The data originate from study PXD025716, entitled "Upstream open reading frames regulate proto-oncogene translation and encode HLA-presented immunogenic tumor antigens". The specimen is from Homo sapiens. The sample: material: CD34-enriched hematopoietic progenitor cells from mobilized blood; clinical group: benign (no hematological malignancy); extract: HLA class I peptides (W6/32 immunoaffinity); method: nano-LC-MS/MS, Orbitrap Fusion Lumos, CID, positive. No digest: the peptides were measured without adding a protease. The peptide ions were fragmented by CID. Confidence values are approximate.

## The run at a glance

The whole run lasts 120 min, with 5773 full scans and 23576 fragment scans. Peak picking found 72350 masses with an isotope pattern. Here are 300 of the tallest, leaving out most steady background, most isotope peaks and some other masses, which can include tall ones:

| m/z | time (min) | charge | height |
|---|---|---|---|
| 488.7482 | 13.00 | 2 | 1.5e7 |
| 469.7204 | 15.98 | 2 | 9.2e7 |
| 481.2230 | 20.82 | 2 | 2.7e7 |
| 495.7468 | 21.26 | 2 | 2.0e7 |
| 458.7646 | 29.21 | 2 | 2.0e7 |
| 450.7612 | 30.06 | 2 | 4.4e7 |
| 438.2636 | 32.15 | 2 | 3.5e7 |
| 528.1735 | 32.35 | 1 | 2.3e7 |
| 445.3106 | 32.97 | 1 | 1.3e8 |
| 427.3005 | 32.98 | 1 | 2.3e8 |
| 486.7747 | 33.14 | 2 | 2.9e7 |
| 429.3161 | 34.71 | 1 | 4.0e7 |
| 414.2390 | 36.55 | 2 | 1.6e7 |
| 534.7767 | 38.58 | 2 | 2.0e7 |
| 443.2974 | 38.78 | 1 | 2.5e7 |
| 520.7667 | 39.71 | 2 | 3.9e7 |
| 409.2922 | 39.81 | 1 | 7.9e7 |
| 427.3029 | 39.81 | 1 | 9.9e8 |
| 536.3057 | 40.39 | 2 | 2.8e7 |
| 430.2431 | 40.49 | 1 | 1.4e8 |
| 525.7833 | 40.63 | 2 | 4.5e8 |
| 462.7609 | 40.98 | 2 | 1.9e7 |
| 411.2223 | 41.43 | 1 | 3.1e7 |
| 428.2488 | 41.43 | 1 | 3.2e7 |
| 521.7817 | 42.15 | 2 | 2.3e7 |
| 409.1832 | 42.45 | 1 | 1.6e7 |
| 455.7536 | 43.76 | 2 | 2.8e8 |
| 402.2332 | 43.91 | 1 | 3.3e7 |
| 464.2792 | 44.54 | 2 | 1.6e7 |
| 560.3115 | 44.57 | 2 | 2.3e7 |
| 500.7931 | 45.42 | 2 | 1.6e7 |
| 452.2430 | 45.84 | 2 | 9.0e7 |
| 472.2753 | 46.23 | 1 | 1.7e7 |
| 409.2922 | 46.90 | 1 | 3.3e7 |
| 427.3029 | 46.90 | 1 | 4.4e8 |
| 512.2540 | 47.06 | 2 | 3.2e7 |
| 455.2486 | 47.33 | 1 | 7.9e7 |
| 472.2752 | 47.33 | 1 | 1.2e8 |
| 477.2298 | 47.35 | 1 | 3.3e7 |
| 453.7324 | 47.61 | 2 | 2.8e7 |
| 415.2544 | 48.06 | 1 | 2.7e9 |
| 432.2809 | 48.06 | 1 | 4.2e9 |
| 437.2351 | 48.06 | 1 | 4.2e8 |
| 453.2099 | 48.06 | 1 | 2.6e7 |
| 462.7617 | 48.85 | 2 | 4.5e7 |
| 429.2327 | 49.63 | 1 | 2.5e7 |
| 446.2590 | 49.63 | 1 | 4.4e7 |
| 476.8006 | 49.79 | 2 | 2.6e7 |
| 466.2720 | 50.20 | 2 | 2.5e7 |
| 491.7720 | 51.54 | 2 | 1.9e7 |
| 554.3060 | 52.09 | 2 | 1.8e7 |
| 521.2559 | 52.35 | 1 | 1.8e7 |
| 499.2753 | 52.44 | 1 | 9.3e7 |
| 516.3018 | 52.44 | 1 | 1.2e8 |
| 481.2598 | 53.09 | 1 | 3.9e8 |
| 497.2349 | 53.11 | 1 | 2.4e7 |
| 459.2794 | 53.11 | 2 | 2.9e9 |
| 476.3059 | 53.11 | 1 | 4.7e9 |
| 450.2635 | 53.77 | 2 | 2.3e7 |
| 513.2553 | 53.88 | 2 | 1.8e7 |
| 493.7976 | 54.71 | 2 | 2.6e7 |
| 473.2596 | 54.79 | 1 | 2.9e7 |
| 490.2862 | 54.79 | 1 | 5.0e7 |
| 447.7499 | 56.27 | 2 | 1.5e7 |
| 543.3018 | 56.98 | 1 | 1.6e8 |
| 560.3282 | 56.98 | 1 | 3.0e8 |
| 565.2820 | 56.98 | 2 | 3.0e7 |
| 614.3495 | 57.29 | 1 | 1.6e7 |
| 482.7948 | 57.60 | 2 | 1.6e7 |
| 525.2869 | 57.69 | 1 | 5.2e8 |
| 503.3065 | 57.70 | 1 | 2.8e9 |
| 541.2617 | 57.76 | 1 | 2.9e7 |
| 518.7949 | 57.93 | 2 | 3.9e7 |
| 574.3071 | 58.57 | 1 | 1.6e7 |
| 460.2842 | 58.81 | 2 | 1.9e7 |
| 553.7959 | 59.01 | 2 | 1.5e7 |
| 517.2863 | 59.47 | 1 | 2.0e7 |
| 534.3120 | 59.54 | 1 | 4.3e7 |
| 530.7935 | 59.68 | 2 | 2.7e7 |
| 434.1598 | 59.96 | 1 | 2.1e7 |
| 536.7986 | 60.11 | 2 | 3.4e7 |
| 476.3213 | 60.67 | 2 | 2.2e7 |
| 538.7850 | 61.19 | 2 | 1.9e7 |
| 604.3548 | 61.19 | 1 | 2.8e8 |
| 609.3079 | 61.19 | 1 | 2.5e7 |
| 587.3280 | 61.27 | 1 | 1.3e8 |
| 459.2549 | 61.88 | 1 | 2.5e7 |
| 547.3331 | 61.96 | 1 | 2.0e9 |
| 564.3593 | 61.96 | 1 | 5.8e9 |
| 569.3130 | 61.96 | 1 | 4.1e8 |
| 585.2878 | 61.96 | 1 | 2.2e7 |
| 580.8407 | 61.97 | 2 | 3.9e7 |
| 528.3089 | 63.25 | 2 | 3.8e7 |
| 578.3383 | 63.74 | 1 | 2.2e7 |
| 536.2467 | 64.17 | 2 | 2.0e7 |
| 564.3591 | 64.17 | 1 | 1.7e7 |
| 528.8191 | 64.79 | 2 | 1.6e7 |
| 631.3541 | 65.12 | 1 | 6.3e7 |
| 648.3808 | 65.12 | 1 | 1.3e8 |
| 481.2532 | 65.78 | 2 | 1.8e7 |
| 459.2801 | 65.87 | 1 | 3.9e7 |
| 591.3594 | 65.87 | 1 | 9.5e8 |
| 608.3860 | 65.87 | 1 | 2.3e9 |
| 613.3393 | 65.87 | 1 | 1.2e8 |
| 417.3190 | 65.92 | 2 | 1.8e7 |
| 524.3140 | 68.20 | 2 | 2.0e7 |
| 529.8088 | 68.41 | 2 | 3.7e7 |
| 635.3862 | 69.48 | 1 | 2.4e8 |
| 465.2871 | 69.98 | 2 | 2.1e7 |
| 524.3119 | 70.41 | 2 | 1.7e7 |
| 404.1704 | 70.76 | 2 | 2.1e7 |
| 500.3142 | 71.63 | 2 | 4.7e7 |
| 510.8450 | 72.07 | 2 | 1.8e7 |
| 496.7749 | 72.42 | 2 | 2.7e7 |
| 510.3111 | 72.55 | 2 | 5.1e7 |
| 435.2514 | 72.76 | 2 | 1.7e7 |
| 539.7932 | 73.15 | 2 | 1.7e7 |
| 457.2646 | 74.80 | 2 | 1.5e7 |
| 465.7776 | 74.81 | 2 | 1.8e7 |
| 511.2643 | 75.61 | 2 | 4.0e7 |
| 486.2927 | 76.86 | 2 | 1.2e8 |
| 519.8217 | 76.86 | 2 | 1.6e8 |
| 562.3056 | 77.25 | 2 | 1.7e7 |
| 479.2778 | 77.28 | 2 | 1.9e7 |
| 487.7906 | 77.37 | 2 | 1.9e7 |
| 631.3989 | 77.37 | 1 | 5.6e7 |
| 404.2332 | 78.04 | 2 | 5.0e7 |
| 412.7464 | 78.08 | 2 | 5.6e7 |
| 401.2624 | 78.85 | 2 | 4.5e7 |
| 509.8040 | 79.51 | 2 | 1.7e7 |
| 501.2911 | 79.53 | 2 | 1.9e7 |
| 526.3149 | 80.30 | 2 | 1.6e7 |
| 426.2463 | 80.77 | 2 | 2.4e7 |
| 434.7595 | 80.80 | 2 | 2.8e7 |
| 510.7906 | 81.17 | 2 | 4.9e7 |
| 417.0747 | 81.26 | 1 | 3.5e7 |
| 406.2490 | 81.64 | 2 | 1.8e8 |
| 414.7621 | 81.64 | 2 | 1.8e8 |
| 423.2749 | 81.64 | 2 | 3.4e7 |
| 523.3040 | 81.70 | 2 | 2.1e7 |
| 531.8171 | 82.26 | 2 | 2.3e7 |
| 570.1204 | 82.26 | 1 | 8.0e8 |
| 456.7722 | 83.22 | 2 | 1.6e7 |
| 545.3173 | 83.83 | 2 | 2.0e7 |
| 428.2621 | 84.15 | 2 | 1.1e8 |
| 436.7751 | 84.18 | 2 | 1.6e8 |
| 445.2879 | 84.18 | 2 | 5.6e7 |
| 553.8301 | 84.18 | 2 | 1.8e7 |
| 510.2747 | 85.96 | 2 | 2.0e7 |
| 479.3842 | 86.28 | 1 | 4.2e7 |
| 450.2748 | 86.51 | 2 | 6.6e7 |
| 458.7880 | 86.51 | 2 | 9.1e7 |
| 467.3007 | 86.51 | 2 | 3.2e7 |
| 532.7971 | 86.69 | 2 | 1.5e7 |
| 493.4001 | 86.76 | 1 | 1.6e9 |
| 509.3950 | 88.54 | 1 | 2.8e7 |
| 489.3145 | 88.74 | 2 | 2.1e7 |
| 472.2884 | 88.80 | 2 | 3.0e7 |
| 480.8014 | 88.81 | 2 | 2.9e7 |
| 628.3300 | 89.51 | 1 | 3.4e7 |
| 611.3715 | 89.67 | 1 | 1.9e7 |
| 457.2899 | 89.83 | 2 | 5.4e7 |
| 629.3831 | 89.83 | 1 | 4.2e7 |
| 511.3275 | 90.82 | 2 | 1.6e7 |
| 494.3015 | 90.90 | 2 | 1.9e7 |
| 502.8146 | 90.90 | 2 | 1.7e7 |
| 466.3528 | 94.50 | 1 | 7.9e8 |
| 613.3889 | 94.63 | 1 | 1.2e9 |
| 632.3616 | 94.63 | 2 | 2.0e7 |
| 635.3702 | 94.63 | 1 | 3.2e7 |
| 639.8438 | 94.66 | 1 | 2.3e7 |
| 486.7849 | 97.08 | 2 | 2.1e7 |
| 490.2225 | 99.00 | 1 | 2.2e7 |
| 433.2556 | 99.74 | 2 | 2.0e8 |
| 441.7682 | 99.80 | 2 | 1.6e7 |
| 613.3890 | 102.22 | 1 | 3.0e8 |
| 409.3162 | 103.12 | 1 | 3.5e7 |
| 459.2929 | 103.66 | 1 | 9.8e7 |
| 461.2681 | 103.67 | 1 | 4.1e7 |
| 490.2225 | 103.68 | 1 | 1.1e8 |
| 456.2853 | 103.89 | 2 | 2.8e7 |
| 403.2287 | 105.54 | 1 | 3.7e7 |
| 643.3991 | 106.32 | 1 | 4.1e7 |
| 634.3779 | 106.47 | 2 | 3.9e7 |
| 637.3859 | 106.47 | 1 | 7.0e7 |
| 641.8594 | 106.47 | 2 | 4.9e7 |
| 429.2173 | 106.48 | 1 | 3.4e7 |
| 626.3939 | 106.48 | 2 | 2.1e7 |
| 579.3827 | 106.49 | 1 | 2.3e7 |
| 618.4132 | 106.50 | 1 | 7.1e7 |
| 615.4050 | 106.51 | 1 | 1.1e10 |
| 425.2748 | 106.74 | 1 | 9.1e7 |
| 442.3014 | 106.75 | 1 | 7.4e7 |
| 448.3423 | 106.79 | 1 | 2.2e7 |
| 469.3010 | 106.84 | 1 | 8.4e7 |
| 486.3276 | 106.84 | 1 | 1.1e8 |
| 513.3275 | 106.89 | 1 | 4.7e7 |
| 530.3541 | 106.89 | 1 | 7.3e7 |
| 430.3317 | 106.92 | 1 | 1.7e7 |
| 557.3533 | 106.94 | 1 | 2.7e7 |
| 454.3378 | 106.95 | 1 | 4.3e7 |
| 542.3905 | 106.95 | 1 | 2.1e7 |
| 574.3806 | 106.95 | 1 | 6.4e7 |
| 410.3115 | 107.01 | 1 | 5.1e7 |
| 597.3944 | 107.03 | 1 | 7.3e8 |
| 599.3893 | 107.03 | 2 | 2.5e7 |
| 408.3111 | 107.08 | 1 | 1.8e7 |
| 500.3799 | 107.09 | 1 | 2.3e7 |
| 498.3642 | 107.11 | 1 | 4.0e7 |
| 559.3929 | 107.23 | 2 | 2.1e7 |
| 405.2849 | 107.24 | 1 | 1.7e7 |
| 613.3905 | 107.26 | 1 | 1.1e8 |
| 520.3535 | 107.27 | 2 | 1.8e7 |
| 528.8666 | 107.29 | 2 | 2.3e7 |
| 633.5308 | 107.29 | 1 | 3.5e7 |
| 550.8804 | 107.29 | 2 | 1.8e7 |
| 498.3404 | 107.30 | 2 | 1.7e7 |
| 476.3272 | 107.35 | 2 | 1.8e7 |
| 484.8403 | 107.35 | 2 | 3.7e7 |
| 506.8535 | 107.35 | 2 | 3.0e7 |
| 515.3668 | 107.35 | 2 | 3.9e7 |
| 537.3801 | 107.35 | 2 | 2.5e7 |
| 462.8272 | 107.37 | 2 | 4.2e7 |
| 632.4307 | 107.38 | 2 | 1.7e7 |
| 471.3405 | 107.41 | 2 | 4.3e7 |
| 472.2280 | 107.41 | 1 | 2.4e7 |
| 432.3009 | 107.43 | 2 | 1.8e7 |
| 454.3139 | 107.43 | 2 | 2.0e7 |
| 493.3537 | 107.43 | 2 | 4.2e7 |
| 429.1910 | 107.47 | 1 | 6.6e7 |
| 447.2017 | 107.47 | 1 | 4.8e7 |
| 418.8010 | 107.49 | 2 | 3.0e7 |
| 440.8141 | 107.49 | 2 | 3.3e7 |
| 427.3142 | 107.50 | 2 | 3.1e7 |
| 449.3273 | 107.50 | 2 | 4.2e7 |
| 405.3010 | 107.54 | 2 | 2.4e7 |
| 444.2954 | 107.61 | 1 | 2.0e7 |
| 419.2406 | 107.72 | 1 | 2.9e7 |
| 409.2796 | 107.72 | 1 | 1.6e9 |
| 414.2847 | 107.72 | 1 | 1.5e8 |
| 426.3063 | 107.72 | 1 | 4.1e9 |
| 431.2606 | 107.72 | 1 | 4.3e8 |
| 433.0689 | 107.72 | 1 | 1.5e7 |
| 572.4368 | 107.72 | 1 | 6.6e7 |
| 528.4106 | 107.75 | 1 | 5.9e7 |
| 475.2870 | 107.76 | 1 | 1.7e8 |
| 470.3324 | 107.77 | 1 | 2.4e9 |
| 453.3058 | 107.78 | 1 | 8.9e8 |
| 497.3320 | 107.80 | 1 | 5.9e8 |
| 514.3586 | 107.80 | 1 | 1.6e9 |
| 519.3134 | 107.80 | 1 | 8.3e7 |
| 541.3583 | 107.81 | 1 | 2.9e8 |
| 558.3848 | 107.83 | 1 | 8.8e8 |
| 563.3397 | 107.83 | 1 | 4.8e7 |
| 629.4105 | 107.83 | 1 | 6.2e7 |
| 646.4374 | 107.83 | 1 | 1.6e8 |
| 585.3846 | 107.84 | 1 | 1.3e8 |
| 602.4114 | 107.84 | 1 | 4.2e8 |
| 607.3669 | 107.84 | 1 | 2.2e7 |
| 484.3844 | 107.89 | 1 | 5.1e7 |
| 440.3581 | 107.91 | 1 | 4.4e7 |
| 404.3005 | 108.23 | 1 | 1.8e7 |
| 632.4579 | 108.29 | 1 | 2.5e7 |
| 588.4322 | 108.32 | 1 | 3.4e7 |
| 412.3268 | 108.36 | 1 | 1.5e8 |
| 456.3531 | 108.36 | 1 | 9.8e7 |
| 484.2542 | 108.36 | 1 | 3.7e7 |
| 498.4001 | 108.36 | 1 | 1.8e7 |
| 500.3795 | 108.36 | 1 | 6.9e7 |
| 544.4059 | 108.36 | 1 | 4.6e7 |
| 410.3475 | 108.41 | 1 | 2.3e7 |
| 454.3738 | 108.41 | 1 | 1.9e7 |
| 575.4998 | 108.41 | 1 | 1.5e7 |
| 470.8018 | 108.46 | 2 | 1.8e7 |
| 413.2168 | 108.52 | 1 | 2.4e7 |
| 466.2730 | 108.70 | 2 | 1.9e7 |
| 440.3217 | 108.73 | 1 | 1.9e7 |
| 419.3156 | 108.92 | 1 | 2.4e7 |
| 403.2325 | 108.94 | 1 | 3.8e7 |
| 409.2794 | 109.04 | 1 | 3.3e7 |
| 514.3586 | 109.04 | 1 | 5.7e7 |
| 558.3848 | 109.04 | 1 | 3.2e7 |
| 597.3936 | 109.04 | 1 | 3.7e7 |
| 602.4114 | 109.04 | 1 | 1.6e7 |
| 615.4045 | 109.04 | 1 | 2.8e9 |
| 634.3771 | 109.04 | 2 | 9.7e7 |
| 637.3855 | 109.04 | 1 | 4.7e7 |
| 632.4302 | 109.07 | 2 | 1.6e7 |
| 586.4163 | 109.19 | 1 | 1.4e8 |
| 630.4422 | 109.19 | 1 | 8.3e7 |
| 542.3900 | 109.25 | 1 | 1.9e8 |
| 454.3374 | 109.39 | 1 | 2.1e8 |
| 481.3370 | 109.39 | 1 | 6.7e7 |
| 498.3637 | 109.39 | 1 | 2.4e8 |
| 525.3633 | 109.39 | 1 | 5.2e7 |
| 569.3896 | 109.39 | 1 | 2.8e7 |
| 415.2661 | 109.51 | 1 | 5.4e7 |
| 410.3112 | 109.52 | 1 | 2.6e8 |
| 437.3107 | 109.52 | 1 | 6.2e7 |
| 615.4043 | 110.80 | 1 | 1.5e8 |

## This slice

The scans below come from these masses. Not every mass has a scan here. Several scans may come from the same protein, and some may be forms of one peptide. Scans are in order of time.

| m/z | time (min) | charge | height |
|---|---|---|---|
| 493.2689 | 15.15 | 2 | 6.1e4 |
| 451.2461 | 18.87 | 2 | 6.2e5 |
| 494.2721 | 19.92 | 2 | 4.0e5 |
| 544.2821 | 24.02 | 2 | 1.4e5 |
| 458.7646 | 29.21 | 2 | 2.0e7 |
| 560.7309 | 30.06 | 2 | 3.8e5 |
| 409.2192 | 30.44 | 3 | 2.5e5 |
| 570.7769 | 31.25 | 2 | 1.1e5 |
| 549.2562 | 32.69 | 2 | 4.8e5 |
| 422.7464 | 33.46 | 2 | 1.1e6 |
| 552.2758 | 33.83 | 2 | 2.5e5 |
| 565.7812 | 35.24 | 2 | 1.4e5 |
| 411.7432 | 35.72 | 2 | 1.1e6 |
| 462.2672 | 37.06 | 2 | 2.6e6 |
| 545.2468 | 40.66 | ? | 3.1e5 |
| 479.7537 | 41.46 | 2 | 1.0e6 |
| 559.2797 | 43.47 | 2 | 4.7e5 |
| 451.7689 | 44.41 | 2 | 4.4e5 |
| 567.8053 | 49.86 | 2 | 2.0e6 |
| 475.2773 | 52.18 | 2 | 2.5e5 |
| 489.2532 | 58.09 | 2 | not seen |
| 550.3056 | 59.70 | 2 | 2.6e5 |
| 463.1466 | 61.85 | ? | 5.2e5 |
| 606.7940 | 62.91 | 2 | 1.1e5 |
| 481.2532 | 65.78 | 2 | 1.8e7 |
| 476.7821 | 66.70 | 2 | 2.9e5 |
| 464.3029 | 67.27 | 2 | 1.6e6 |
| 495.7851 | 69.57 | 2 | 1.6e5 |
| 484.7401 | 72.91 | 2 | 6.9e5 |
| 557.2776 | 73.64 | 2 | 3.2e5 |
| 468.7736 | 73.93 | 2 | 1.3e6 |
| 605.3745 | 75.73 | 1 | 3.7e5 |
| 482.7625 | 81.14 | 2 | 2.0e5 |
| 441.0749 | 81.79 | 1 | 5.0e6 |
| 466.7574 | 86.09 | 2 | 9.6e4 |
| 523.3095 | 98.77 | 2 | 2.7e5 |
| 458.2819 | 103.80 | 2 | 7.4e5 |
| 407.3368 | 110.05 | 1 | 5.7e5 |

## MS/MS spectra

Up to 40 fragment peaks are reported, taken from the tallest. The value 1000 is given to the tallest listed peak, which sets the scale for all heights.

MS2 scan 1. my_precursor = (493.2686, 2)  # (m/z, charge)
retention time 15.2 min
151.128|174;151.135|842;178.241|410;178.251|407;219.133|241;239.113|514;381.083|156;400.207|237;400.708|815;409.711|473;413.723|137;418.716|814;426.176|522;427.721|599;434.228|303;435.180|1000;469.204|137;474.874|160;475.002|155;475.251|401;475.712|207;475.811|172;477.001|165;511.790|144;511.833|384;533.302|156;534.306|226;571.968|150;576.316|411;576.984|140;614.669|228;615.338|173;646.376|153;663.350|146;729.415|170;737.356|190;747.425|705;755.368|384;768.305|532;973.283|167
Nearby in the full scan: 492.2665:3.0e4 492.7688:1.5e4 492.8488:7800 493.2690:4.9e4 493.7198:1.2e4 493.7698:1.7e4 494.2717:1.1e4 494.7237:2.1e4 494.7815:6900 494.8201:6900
ID: THTETGKVL, 99%
From: SWI/SNF-related matrix-associated actin-dependent regulator of chromatin subfamily A member 2 (SMARCA2, P51531)
Fragment matches: b2 = 239.113, b8-H2O^2 = 418.716, b8^2 = 427.721, y8-NH3^2 = 434.228, b4 = 469.204, y6 = 646.376, y7-H2O = 729.415, b7-H2O = 737.356, y7 = 747.425, b7 = 755.368

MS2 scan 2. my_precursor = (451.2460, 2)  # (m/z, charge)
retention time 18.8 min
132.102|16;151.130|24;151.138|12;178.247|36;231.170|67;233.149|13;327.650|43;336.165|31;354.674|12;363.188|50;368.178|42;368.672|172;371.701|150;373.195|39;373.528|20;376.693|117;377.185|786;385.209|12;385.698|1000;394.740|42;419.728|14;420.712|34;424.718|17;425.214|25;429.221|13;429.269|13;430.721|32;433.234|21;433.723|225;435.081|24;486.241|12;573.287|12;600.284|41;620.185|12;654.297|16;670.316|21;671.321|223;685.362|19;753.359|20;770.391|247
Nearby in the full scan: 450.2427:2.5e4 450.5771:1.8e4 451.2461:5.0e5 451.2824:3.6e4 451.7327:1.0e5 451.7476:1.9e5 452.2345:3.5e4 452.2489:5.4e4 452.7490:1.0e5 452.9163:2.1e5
ID: SRNAGNAVL, 99%
From: AP-1 complex subunit gamma-like 2 (AP1G2, O75843)
Fragment matches: y1 = 132.102, y2 = 231.170, b7-NH3^2 = 327.650, b7^2 = 336.165, b8-H2O^2 = 376.693, b8-NH3^2 = 377.185, b8^2 = 385.698, b4 = 429.221, b5 = 486.241, b6 = 600.284, b7-NH3 = 654.297, b7 = 671.321, b8-NH3 = 753.359, b8 = 770.391

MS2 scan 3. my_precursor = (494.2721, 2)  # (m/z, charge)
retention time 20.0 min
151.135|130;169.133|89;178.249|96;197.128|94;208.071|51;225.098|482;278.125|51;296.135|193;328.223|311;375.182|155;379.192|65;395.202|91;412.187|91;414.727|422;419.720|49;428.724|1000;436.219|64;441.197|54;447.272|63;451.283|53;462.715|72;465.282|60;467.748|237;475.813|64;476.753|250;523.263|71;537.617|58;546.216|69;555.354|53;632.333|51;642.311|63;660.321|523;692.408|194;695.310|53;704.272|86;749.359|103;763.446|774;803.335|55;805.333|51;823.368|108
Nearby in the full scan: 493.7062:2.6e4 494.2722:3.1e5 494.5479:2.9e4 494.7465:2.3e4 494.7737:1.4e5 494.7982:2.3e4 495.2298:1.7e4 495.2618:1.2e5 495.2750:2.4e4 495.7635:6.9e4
ID: SHAVQHPVL, 99%
From: Folliculin-interacting protein 1 (FNIP1, Q8TF40)
Fragment matches: int(PV-CO) = 169.133, int(PV) = 197.128, b2 = 225.098, b3-H2O = 278.125, b3 = 296.135, y3 = 328.223, b7^2 = 379.192, b4 = 395.202, b8-H2O^2 = 419.720, b8^2 = 428.724, y4-H2O = 447.272, y4 = 465.282, b5 = 523.263, b6-H2O = 642.311, b6 = 660.321, y6 = 692.408, y7 = 763.446

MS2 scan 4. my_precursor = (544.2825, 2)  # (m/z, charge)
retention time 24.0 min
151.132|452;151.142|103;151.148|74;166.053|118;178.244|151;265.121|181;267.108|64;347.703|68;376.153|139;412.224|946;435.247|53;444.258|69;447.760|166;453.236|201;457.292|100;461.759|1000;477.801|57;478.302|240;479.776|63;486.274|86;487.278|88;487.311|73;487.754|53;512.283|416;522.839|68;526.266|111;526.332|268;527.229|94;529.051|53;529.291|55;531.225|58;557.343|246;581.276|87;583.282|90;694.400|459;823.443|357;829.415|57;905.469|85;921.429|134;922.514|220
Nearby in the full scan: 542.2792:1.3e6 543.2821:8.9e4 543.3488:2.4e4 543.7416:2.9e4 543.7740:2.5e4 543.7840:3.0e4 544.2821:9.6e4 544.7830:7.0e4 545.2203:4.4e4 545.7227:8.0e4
ID: TRSVLHEVM(+15.99), 99%
From: DNA replication licensing factor MCM4 (MCM4, P33991)
Fragment matches: y1 = 166.053, y2 = 265.121, int(HE) = 267.108, b6^2 = 347.703, y3-H2O = 376.153, b7^2 = 412.224, b4 = 444.258, b8^2 = 461.759, parent-CH4SO^2 = 512.283, y4 = 531.225, b5 = 557.343, b6 = 694.400, b7 = 823.443, b8 = 922.514

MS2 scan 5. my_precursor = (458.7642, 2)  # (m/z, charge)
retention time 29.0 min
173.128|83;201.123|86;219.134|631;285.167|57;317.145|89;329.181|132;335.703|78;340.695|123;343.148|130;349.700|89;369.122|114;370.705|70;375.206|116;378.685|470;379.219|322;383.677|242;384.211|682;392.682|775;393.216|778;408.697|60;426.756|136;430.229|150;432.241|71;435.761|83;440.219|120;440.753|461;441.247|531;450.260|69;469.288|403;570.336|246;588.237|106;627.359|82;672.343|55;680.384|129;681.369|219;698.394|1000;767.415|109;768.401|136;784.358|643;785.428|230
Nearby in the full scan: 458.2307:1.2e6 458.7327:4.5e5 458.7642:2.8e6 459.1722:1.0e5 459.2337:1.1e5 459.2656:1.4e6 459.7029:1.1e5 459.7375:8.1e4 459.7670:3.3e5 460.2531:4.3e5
ID: QRAITGASL, 99%
From: Large ribosomal subunit protein eL24 (RPL24, P83731)
Fragment matches: y2-H2O = 201.123, y2 = 219.134, b2 = 285.167, int(TGAS) = 317.145, y4-H2O = 329.181, b7-H2O^2 = 340.695, b7^2 = 349.700, b8-H2O^2 = 384.211, b8^2 = 393.216, y5-H2O = 430.229, b4 = 469.288, b5 = 570.336, b6 = 627.359, b7-H2O = 680.384, b7-NH3 = 681.369, b7 = 698.394, b8-H2O = 767.415, b8-NH3 = 768.401, b8 = 785.428

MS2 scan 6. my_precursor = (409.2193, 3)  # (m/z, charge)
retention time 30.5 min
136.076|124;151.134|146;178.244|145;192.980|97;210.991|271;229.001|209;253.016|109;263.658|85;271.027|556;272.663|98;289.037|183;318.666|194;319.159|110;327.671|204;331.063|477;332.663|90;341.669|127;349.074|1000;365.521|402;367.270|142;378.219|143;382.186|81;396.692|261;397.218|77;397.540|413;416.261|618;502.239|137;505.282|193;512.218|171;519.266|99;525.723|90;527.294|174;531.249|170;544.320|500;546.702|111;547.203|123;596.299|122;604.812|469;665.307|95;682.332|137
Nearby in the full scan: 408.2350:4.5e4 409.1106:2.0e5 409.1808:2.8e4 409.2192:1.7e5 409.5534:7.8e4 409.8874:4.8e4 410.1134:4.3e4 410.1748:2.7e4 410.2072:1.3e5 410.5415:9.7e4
ID: QRFSYQQRL, 90%
From: Centromere protein S (CENPS, Q8N2Z9)
Fragment matches: Y immonium = 136.076, y4^2 = 272.663, b5-H2O^2 = 332.663, b5^2 = 341.669, b6-H2O^2 = 396.692, y3 = 416.261, b4-NH3 = 502.239, b4 = 519.266, y4-NH3 = 527.294, y4 = 544.320, b5-NH3 = 665.307, b5 = 682.332

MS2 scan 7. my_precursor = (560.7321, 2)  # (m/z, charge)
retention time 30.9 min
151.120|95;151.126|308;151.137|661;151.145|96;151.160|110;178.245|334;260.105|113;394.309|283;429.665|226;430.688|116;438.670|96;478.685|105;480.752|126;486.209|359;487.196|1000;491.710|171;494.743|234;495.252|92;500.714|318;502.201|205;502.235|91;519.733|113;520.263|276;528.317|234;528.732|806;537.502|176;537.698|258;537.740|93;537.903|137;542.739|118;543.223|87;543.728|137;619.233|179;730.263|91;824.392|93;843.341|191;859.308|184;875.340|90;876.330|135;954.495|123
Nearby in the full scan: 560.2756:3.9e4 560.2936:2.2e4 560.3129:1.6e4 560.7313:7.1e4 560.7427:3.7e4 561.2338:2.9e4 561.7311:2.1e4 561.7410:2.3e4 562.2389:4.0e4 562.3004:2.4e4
ID: FPQEGM(+15.99)HQM, 98%
From: SWI/SNF-related matrix-associated actin-dependent regulator of chromatin subfamily A member 2 (SMARCA2, P51531)
Fragment matches: y2-H2O = 260.105, y7-H2O^2 = 429.665, y7^2 = 438.670, y8-NH3^2 = 478.685, b8^2 = 486.209, y8^2 = 487.196, b4 = 502.235, parent-CH4SO^2 = 528.732, y5 = 619.233, y6-H2O = 730.263, b7 = 843.341, y7-NH3 = 859.308, y7 = 876.330

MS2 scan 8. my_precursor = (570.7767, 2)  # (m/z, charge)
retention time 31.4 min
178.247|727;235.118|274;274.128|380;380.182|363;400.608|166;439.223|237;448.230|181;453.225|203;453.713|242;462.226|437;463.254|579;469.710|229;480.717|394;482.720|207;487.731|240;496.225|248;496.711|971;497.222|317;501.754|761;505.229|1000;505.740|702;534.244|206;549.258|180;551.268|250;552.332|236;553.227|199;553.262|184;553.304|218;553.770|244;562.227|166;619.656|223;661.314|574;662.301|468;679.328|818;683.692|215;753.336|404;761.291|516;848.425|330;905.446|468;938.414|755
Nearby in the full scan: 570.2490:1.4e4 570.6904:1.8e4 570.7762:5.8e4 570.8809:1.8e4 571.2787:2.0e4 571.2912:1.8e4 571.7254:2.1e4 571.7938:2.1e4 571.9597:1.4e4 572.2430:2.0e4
ID: none found

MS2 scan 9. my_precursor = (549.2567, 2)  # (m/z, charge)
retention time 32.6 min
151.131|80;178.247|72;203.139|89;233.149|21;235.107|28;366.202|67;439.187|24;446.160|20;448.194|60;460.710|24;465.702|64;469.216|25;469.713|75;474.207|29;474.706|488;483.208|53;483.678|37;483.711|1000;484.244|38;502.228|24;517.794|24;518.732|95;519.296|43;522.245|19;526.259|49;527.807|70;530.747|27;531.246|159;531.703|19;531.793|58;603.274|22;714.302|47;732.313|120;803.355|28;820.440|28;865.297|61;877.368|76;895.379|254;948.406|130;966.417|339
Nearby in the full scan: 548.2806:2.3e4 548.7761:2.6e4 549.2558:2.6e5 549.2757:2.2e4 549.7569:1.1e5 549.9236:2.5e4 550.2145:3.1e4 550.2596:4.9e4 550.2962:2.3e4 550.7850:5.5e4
ID: ERSETEYAL, 99%
From: Germinal center-associated signaling and motility-like protein (GCSAML, Q5JQS6)
Fragment matches: y2 = 203.139, int(YA) = 235.107, y3 = 366.202, b7-H2O^2 = 439.187, b7^2 = 448.194, b8-H2O^2 = 474.706, b8^2 = 483.711, b4 = 502.228, b5 = 603.274, b6-H2O = 714.302, b6 = 732.313, b7-H2O = 877.368, b7 = 895.379, b8-H2O = 948.406, b8 = 966.417

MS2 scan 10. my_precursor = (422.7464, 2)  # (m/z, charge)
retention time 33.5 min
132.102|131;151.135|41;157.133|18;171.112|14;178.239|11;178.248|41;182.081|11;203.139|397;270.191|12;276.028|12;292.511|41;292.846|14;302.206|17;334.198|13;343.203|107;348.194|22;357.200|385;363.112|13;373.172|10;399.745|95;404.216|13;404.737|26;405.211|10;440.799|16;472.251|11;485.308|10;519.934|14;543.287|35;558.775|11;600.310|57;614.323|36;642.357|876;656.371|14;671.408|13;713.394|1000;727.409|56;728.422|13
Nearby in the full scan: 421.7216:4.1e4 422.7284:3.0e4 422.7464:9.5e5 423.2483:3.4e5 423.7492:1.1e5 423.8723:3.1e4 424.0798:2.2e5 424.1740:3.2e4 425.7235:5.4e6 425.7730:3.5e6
ID: IRSDAVAL, 95%
From: Peroxisomal acyl-coenzyme A oxidase 1 (ACOX1, Q15067)
Fragment matches: y1 = 132.102, int(AV) = 171.112, y2 = 203.139, b2 = 270.191, y3 = 302.206, b7-H2O^2 = 348.194, b7^2 = 357.200, int(SDAV) = 373.172, b4 = 472.251, b5 = 543.287, b6 = 642.357, b7 = 713.394

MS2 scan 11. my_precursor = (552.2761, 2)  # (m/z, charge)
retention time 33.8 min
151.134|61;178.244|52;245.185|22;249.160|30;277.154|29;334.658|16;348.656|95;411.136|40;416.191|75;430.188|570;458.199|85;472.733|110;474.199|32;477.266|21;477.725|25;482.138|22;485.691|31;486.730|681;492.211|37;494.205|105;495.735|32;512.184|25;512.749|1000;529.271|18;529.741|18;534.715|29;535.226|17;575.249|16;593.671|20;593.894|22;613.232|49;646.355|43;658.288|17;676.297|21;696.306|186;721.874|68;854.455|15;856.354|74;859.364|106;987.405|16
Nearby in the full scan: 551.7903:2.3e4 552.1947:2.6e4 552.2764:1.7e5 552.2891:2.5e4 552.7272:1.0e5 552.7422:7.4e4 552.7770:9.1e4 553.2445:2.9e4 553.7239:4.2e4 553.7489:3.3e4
ID: ARDDTHYLL, 98%
From: Exosome complex component 10 (EXOSC10, Q01780)
Fragment matches: y2 = 245.185, int(YL-CO) = 249.160, int(YL) = 277.154, b6^2 = 348.656, b7^2 = 430.188, b4 = 458.199, b8-H2O^2 = 477.725, b8^2 = 486.730, y5 = 646.355, b6 = 696.306, b7 = 859.364

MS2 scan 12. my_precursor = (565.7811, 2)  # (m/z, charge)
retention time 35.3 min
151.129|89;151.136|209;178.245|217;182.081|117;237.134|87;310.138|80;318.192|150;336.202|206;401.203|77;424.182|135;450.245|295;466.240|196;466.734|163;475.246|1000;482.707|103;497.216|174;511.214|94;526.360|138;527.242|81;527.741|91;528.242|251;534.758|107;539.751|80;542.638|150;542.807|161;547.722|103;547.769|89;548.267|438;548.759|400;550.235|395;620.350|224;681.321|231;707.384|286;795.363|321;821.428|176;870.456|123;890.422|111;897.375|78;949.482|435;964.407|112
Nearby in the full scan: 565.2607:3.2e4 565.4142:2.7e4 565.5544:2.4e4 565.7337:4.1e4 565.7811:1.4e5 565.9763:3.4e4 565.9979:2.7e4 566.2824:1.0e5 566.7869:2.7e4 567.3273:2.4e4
ID: HVVNLGSNQY, 99%
From: NudC domain-containing protein 1 (NUDCD1, Q96RS6)
Fragment matches: y1 = 182.081, b2 = 237.134, y2 = 310.138, b3-H2O = 318.192, b3 = 336.202, y3 = 424.182, b4 = 450.245, b9-H2O^2 = 466.240, b9-NH3^2 = 466.734, b9^2 = 475.246, y4 = 511.214, b6 = 620.350, y6 = 681.321, b7 = 707.384, y7 = 795.363, b8 = 821.428, b9 = 949.482

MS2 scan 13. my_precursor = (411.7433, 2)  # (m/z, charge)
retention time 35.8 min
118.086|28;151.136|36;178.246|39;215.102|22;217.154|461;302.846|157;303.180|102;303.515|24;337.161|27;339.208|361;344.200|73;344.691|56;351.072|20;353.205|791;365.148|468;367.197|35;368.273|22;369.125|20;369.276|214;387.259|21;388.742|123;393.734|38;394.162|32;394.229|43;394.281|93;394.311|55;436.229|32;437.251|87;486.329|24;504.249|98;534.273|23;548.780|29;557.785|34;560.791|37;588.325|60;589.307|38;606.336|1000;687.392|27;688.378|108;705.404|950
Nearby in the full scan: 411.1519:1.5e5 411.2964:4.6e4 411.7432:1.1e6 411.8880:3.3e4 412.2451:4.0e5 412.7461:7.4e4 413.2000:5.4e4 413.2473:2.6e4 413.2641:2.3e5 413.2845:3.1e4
ID: QHAVGIVV, 95%
From: Large ribosomal subunit protein eL21 (RPL21, P46778)
Fragment matches: y1 = 118.086, y2 = 217.154, b3 = 337.161, b7-H2O^2 = 344.200, b7-NH3^2 = 344.691, b7^2 = 353.205, y4 = 387.259, b4 = 436.229, y5 = 486.329, b6-H2O = 588.325, b6-NH3 = 589.307, b6 = 606.336, b7-H2O = 687.392, b7-NH3 = 688.378, b7 = 705.404

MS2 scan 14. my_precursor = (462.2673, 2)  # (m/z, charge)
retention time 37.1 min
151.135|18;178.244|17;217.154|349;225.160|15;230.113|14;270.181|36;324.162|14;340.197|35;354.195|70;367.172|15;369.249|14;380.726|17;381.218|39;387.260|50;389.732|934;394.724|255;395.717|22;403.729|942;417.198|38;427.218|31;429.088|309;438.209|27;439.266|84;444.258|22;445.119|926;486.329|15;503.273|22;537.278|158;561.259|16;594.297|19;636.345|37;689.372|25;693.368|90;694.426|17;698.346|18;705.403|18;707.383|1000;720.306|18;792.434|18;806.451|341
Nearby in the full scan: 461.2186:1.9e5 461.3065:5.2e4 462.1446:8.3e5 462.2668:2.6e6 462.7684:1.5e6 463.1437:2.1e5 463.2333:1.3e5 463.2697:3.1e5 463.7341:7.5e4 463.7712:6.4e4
Compared with scan 13, the neutral mass is about 101.05 Da heavier. Shared peaks include scan 13's y2, y4 and y5. Moved by the same mass, divided by the ion's charge: that scan's b3 to 438.209 (b4 here), b4 to 537.278 (b5 here), b6 to 707.383 (b7 here), b7 to 806.451 (b8 here), b7^2 to 403.729 (b8^2 here).
ID: TQHAVGIVV, 99%
From: Large ribosomal subunit protein eL21 (RPL21, P46778)
Fragment matches: y2 = 217.154, b2 = 230.113, int(VGI) = 270.181, b7^2 = 354.195, b3 = 367.172, y4-H2O = 369.249, y4 = 387.260, b8-H2O^2 = 394.724, b8^2 = 403.729, b4 = 438.209, y5 = 486.329, b5 = 537.278, b6 = 594.297, b7-H2O = 689.372, y7 = 694.426, b7 = 707.383, b8 = 806.451

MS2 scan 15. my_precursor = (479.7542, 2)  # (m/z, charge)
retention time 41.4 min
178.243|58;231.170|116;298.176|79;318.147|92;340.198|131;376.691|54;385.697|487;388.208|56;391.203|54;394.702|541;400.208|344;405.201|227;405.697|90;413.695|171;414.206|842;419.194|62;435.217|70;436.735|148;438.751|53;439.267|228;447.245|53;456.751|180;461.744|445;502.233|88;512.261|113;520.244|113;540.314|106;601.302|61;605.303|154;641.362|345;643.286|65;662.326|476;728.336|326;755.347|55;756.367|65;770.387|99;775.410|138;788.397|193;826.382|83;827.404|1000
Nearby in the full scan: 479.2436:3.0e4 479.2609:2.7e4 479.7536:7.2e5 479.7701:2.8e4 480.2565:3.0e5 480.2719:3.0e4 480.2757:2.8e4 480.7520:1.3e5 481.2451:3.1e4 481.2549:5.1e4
ID: GLM(+15.99)TTVHAI, 99%
From: Glyceraldehyde-3-phosphate dehydrogenase (GAPDH, P04406)
Fragment matches: b3 = 318.147, y3 = 340.198, y7-H2O^2 = 385.697, a4 = 391.203, y7^2 = 394.702, b8-H2O^2 = 405.201, b8^2 = 414.206, b4 = 419.194, y4 = 439.267, b5-H2O = 502.233, b5 = 520.244, y5 = 540.314, b6-H2O = 601.302, y6 = 641.362, b7 = 756.367, y7-H2O = 770.387, y7 = 788.397, b8 = 827.404

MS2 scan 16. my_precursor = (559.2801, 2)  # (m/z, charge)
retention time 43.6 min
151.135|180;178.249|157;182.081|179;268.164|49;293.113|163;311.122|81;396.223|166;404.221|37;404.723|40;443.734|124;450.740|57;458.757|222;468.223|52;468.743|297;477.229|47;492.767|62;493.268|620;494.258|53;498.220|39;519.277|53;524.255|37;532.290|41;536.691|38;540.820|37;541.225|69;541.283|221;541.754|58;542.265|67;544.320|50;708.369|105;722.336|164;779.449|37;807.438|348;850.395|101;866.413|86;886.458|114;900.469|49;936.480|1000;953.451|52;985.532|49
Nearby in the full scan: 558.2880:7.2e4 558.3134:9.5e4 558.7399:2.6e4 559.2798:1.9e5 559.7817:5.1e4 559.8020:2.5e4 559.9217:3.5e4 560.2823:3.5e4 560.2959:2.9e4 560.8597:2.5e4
ID: APVQPSQVEY, 99%
From: Splicing factor, suppressor of white-apricot homolog (SFSWAP, Q12872)
Fragment matches: y1 = 182.081, b3 = 268.164, y2-H2O = 293.113, y2 = 311.122, b4 = 396.223, b7 = 708.369, y6 = 722.336, b8 = 807.438, y7 = 850.395, b9 = 936.480

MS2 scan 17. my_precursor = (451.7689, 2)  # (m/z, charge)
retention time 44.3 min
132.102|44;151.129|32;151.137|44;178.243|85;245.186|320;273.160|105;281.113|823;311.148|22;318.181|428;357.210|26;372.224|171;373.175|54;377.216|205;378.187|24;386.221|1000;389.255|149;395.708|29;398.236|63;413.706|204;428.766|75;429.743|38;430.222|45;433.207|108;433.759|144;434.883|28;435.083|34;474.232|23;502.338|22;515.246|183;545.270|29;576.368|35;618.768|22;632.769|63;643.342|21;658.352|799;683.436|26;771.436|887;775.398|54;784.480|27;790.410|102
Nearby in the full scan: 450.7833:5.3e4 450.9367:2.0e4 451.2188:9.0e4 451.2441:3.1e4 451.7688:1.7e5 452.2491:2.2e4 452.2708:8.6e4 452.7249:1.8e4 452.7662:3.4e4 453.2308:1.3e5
ID: TRTDAILL, 75%
From: F-box only protein 9 (FBXO9, Q9UK97), if the peptide is right
Fragment matches: y1 = 132.102, y2 = 245.186, b7-H2O^2 = 377.216, b7^2 = 386.221, b4 = 474.232, b5 = 545.270, b6 = 658.352, b7 = 771.436

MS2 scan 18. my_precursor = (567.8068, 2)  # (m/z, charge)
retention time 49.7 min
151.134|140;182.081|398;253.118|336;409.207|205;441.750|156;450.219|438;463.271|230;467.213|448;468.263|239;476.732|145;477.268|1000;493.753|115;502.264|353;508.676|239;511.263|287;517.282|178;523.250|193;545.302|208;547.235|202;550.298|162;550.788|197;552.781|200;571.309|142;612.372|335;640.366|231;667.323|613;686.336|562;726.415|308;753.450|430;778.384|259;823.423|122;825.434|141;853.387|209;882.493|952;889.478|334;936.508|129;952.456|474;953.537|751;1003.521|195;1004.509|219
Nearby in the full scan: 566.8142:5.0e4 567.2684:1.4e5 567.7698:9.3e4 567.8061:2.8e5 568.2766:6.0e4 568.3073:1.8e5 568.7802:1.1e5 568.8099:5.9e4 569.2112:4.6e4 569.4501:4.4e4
ID: TPLKEALEAY, 99%
From: DNA polymerase epsilon subunit 3 (POLE3, Q9NRF9)
Fragment matches: y1 = 182.081, y2 = 253.118, b8^2 = 441.750, b9-H2O^2 = 468.263, b9^2 = 477.268, y9^2 = 517.282, b6 = 640.366, b7 = 753.450, y7 = 823.423, b8 = 882.493, y8 = 936.508, b9 = 953.537
Looks chimeric with: KLQELNYNL (2+, m/z 567.81): y3 = 409.207, y4 = 523.250, b5 = 612.372, b6 = 726.415, b7 = 889.478, b8 = 1003.521

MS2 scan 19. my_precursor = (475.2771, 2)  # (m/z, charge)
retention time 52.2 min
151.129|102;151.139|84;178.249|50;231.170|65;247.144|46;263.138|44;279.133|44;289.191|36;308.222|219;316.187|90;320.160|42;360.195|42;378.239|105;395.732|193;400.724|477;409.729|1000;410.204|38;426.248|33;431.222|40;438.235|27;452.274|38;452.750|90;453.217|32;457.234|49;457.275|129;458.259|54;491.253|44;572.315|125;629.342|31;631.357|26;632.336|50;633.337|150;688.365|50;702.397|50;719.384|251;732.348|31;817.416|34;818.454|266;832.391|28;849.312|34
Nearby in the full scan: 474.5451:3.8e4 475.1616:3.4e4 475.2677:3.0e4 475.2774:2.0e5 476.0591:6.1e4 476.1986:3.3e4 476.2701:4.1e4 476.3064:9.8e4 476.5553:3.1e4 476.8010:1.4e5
ID: SRAASVFVL, 90%
From: DNA polymerase epsilon subunit 3 (POLE3, Q9NRF9)
Fragment matches: y2 = 231.170, int(VF) = 247.144, b7^2 = 360.195, y3 = 378.239, b8-H2O^2 = 400.724, b8^2 = 409.729, b6 = 572.315, b7 = 719.384, b8 = 818.454

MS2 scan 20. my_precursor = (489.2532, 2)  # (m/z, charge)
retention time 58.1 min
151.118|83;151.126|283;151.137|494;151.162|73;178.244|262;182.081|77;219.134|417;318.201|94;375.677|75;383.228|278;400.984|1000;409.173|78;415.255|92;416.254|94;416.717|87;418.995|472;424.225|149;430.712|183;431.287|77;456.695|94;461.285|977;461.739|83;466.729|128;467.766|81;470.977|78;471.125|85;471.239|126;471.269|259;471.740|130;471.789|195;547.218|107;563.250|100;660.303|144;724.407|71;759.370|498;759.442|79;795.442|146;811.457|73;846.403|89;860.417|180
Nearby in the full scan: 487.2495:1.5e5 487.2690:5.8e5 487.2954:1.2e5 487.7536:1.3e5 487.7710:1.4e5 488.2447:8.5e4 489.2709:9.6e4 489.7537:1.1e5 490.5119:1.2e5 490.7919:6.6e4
ID: TMADQIVTV, 85% or SLM(+15.99)TNPVSI, 10%
More than one peptide fits the precursor and some of the fragments.
From: Syntaxin-binding protein 3 (STXBP3, O00186)
Fragment matches for the leading candidate: y2 = 219.134, y3 = 318.201, y4 = 431.287, b5 = 547.218, b6 = 660.303, b7 = 759.370, b8 = 860.417

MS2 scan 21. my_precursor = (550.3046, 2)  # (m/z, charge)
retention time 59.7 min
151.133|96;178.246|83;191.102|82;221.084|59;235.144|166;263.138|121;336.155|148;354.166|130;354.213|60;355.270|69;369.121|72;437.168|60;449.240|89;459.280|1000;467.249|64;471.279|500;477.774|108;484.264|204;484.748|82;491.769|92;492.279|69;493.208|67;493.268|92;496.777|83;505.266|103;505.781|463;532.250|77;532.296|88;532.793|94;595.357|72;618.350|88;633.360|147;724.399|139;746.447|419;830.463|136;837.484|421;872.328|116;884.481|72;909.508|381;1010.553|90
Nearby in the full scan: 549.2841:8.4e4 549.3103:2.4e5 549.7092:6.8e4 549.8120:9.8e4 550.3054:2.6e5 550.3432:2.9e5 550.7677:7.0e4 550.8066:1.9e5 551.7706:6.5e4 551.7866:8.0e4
ID: KLIDYIYTA, 99%
From: Kelch-like protein 3 (KLHL3, Q9UH77)
Fragment matches: y2 = 191.102, y3-H2O = 336.155, y3 = 354.166, b3 = 355.270, y4-H2O = 449.240, y4 = 467.249, b8-H2O^2 = 496.777, int(LIDY) = 505.266, b8^2 = 505.781, b5 = 633.360, b6 = 746.447, b7 = 909.508, b8 = 1010.553

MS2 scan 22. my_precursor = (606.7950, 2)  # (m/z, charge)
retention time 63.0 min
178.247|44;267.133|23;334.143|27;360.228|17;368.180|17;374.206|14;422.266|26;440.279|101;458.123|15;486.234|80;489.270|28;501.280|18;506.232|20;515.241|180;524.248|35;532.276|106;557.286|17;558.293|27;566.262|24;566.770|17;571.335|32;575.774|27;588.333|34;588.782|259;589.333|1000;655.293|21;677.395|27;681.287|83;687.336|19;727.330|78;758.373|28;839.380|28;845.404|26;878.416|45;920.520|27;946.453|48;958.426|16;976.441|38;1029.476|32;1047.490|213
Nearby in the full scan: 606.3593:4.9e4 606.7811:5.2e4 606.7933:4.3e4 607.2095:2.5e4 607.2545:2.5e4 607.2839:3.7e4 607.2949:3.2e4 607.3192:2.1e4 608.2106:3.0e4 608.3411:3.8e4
ID: LPYPSEASTTF, 99%
From: Gamma-interferon-inducible protein 16 (IFI16, Q16666)
Fragment matches: y2 = 267.133, y3 = 368.180, b3 = 374.206, b5 = 558.293, y6 = 655.293, b6 = 687.336, b7 = 758.373, y8 = 839.380, b8 = 845.404, b9 = 946.453, b10-H2O = 1029.476, b10 = 1047.490

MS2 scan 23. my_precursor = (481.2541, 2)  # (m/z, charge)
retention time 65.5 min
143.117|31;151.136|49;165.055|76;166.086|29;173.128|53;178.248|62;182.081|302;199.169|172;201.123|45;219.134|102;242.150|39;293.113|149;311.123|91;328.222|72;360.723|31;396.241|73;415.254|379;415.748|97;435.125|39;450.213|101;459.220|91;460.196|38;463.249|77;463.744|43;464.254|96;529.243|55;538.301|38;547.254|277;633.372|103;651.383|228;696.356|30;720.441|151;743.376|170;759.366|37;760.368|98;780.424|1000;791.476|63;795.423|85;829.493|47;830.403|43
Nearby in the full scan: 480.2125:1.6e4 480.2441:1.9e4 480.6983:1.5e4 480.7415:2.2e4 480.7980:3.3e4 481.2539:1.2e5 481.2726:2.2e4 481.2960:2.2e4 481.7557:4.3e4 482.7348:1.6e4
ID: SLMTNPVSI, 90%
From: E3 ubiquitin-protein ligase TRIM38 (TRIM38, O00635)
Fragment matches: a2 = 173.128, b2 = 201.123, y2 = 219.134, y4 = 415.254, b5-H2O = 529.243, b5 = 547.254, b7 = 743.376, b8 = 830.403

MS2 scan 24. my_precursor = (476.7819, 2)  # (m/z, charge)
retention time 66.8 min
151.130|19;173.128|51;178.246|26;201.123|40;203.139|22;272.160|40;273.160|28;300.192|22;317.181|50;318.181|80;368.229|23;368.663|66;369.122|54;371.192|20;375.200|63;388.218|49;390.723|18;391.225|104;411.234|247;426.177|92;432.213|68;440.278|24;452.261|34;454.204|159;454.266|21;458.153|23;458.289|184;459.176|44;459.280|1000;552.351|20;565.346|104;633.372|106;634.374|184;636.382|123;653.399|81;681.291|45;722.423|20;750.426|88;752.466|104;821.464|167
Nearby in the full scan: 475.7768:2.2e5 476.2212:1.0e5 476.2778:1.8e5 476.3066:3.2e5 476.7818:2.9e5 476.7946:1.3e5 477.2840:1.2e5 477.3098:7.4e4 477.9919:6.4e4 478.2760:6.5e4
ID: (-17.03)-QRALLANAL, 99%
From: Transmembrane protein 33 (TMEM33, P57088)
Fragment matches: y2 = 203.139, y3 = 317.181, y4-NH3 = 371.192, y4 = 388.218, b8^2 = 411.234, b4 = 452.261, b5 = 565.346, b6 = 636.382, b7 = 750.426, b8 = 821.464

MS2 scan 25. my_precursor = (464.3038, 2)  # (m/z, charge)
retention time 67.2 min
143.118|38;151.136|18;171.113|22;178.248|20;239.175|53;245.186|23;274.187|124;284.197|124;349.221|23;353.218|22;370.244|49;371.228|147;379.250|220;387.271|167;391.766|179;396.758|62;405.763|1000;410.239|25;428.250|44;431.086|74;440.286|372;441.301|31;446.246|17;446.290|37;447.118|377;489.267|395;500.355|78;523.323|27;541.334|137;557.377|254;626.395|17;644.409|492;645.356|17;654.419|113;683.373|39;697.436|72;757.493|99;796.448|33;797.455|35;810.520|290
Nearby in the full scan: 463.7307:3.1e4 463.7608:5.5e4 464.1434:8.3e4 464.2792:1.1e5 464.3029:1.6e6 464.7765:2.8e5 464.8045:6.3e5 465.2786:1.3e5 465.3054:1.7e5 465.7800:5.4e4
ID: GLISGILRV, 99%
From: TBC1 domain family member 15 (TBC1D15, Q8TC07)
Fragment matches: a2 = 143.118, b2 = 171.113, y2 = 274.187, b3 = 284.197, b4-H2O = 353.218, y3-NH3 = 370.244, b4 = 371.228, y7^2 = 379.250, y3 = 387.271, b8-H2O^2 = 396.758, b8^2 = 405.763, b5-H2O = 410.239, b5 = 428.250, y4 = 500.355, b6-H2O = 523.323, b6 = 541.334, y5 = 557.377, y6-H2O = 626.395, y6 = 644.409, b7 = 654.419, y7 = 757.493, b8 = 810.520
Looks chimeric with: GLLGVTQQL (2+, m/z 464.78): b5 = 440.286, y4 = 489.267, y6 = 645.356, b8 = 797.455

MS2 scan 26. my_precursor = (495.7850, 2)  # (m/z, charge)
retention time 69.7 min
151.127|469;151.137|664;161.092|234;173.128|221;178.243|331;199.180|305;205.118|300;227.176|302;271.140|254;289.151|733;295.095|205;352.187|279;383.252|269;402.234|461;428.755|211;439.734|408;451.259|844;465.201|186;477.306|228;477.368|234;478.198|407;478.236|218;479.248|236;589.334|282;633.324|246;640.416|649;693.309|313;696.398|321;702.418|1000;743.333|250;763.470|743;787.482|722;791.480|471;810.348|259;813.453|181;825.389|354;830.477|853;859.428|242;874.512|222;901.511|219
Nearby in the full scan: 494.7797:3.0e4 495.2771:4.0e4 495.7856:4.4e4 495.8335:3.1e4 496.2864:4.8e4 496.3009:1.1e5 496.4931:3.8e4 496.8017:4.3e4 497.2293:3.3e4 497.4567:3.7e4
ID: LLFNTIQAA, 99%
From: Actin-related protein 2 (ACTR2, P61160)
Fragment matches: y2 = 161.092, a2 = 199.180, b2 = 227.176, y3-H2O = 271.140, y3 = 289.151, y4 = 402.234, b5 = 589.334, b6 = 702.418, b7-NH3 = 813.453, b7 = 830.477, b8 = 901.511

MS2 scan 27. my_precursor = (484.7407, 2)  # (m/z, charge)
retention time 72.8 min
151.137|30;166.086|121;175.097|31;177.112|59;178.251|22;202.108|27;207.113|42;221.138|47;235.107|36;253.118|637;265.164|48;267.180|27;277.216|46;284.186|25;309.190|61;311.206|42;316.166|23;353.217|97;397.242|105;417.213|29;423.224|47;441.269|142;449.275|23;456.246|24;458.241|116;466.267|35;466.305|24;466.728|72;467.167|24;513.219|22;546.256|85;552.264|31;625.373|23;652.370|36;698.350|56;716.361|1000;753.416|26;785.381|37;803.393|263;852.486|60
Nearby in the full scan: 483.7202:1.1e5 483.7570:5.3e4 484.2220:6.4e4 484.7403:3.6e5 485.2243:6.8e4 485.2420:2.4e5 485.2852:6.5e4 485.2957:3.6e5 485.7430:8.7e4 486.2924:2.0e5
ID: APFTEGISF, 99%
From: Apolipoprotein L2 (APOL2, Q9BQE5)
Fragment matches: y1 = 166.086, y2-H2O = 235.107, y2 = 253.118, b3 = 316.166, b4 = 417.213, y4 = 423.224, b5 = 546.256, y5 = 552.264, b7-H2O = 698.350, b7 = 716.361, b8-H2O = 785.381, b8 = 803.393

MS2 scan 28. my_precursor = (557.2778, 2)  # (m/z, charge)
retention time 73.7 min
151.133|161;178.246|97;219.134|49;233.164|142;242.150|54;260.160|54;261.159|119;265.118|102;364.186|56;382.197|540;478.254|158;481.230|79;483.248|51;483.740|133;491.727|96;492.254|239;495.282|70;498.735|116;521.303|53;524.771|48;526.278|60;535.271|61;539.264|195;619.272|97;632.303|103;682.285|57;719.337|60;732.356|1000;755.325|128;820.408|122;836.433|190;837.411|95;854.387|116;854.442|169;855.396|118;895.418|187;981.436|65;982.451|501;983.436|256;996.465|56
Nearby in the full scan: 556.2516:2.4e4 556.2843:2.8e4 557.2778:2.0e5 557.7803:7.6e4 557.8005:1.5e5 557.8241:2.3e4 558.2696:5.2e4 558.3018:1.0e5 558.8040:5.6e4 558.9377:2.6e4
ID: KM(+15.99)DEVLYSI, 40% or FQVDEIYTV, 40%
More than one peptide fits the precursor and some of the fragments.
From: Thioredoxin-like protein 4A (TXNL4A, P83876), if the peptide is right
Fragment matches for the leading candidate: y2 = 219.134, y3-H2O = 364.186, y3 = 382.197, b8^2 = 491.727, y4 = 495.282, b5 = 619.272, b6 = 732.356, y7-H2O = 820.408, b7 = 895.418, b8 = 982.451

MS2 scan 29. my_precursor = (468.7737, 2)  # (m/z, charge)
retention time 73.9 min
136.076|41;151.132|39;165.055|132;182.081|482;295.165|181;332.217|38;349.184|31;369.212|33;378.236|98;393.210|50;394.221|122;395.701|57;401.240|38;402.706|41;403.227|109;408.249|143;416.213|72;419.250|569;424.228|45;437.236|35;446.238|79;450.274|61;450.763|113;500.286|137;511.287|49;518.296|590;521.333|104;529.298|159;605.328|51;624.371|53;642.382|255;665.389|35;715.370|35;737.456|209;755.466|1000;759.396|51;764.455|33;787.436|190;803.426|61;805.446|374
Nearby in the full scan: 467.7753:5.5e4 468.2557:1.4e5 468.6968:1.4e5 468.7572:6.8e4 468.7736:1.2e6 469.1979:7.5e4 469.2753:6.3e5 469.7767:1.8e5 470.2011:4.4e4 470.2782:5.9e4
ID: TAVGSILLY, 98%
From: WD repeat-containing protein 43 (WDR43, Q15061)
Fragment matches: Y immonium = 136.076, y1 = 182.081, y2 = 295.165, y3 = 408.249, b5 = 416.213, b6-H2O = 511.287, y4 = 521.333, b6 = 529.298, b7-H2O = 624.371, b7 = 642.382, y6 = 665.389, b8-H2O = 737.456, b8 = 755.466, y7 = 764.455

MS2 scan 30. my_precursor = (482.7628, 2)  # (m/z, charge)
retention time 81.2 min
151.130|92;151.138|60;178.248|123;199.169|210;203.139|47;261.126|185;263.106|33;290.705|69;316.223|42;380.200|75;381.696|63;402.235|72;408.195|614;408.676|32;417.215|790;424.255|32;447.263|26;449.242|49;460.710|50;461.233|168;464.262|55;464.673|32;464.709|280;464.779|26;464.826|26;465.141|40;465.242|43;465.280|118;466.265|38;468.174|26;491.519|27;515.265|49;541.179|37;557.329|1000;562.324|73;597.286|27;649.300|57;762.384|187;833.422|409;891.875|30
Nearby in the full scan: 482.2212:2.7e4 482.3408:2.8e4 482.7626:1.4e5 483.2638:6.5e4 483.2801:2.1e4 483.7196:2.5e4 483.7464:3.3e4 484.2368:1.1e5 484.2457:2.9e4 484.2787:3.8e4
ID: M(+15.99)LFPGSIAL, 99%
From: Microtubule-associated protein RP/EB family member 1 (MAPRE1, Q15691)
Fragment matches: y2 = 203.139, b2 = 261.126, y3 = 316.223, a3 = 380.200, b3 = 408.195, y6 = 557.329, b6 = 649.300, b7 = 762.384, b8 = 833.422

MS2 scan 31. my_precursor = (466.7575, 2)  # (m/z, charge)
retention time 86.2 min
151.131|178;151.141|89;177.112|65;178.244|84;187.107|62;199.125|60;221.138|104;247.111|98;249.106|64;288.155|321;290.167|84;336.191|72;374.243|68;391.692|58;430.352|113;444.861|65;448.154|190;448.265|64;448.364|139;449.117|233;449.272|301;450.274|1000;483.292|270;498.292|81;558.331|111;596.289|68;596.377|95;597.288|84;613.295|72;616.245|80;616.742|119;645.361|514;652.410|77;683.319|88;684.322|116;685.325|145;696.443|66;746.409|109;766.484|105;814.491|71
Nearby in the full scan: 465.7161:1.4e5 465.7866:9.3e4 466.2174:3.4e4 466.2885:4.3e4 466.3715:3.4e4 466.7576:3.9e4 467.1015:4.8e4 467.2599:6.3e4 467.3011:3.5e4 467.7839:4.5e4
ID: GLLDVFTPA, 90%
From: Mitogen-activated protein kinase 14 (MAPK14, Q16539) (or a close relative)
Fragment matches: y2 = 187.107, y3 = 288.155, b5 = 498.292, b6 = 645.361, b7 = 746.409

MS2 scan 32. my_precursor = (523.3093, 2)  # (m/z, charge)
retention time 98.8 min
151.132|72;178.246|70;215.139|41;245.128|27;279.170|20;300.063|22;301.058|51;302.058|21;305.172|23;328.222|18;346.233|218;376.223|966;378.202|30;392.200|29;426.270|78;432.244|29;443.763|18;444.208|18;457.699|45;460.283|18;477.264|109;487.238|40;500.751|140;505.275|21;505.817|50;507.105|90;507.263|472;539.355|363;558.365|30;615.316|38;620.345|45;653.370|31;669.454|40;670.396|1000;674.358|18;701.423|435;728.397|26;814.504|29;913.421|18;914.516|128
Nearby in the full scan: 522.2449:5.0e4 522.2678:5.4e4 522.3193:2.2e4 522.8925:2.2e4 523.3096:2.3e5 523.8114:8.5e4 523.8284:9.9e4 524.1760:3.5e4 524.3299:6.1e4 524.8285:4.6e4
ID: ILAQIMPFL, 99%
From: Transducin-like enhancer protein 3 (TLE3, Q04726)
Fragment matches: int(PF) = 245.128, y2 = 279.170, y3 = 376.223, b4 = 426.270, y4 = 507.263, b5 = 539.355, y5 = 620.345, b6-NH3 = 653.370, b6 = 670.396, b8 = 914.516
Looks chimeric with: YLTPLILTL (2+, m/z 523.83): y3 = 346.233, b3 = 378.202, y6 = 669.454, b6 = 701.423, b7 = 814.504

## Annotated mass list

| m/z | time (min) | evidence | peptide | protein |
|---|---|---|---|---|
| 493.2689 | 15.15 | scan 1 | THTETGKVL | SMARCA2 |
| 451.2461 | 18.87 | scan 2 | SRNAGNAVL | AP1G2 |
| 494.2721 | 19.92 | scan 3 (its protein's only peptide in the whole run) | SHAVQHPVL | FNIP1 (rests on one peptide) |
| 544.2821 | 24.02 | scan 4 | TRSVLHEVM(+15.99) | MCM4 |
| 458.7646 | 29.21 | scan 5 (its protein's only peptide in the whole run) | QRAITGASL | RPL24 (rests on one peptide) |
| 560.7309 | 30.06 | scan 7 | FPQEGM(+15.99)HQM | SMARCA2 |
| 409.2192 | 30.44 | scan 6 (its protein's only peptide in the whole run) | QRFSYQQRL | CENPS (rests on one peptide) |
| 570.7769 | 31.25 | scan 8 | unlabelled | - |
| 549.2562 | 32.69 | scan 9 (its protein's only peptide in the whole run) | ERSETEYAL | GCSAML (rests on one peptide) |
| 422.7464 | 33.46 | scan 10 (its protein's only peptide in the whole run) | IRSDAVAL | ACOX1 (rests on one peptide) |
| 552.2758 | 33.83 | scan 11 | ARDDTHYLL | EXOSC10 |
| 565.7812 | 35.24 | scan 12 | HVVNLGSNQY | NUDCD1 |
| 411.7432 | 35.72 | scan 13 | QHAVGIVV | RPL21 |
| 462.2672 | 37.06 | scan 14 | TQHAVGIVV | RPL21 |
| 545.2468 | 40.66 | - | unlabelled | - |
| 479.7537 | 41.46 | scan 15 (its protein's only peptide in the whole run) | GLM(+15.99)TTVHAI | GAPDH (rests on one peptide) |
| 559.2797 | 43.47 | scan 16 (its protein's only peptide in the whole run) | APVQPSQVEY | SFSWAP (rests on one peptide) |
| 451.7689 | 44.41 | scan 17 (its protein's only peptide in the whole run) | TRTDAILL (uncertain) | FBXO9, if the peptide is right (rests on one peptide) |
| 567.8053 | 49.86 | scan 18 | TPLKEALEAY | POLE3 |
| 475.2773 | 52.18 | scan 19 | SRAASVFVL | POLE3 |
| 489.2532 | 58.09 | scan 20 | TMADQIVTV | STXBP3 |
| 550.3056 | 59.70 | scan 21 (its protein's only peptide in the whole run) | KLIDYIYTA | KLHL3 (rests on one peptide) |
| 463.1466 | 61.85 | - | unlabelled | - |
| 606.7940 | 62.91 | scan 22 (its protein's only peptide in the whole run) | LPYPSEASTTF | IFI16 (rests on one peptide) |
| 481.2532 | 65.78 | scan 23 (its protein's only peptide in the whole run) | SLMTNPVSI | TRIM38 (rests on one peptide) |
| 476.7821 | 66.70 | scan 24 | (-17.03)-QRALLANAL | TMEM33 |
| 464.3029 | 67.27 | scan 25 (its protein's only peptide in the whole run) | GLISGILRV | TBC1D15 (rests on one peptide) |
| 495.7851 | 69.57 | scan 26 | LLFNTIQAA | ACTR2 |
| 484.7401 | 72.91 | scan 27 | APFTEGISF | APOL2 |
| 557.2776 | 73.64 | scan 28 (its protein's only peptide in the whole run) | KM(+15.99)DEVLYSI (only a guess) | TXNL4A, if the peptide is right (rests on one peptide) |
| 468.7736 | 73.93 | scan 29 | TAVGSILLY | WDR43 |
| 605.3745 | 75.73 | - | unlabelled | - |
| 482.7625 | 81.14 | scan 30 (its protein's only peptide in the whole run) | M(+15.99)LFPGSIAL | MAPRE1 (rests on one peptide) |
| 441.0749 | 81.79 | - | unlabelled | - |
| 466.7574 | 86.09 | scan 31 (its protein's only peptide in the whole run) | GLLDVFTPA | MAPK14 (or a close relative) (rests on one peptide) |
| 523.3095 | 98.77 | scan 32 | ILAQIMPFL | TLE3 |
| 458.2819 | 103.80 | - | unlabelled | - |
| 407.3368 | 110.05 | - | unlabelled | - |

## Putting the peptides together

- Scans 1 and 7: 2 peptides of SWI/SNF-related matrix-associated actin-dependent regulator of chromatin subfamily A member 2 (SMARCA2, P51531). These scans cover residues 65-73 and 598-606 of its 1590 residues.
- Scans 13 and 14: 2 peptides of Large ribosomal subunit protein eL21 (RPL21, P46778). These scans cover residues 68-76 of its 160 residues.
- Scans 18 and 19: 2 peptides of DNA polymerase epsilon subunit 3 (POLE3, Q9NRF9). These scans cover residues 38-46 and 83-92 of its 147 residues.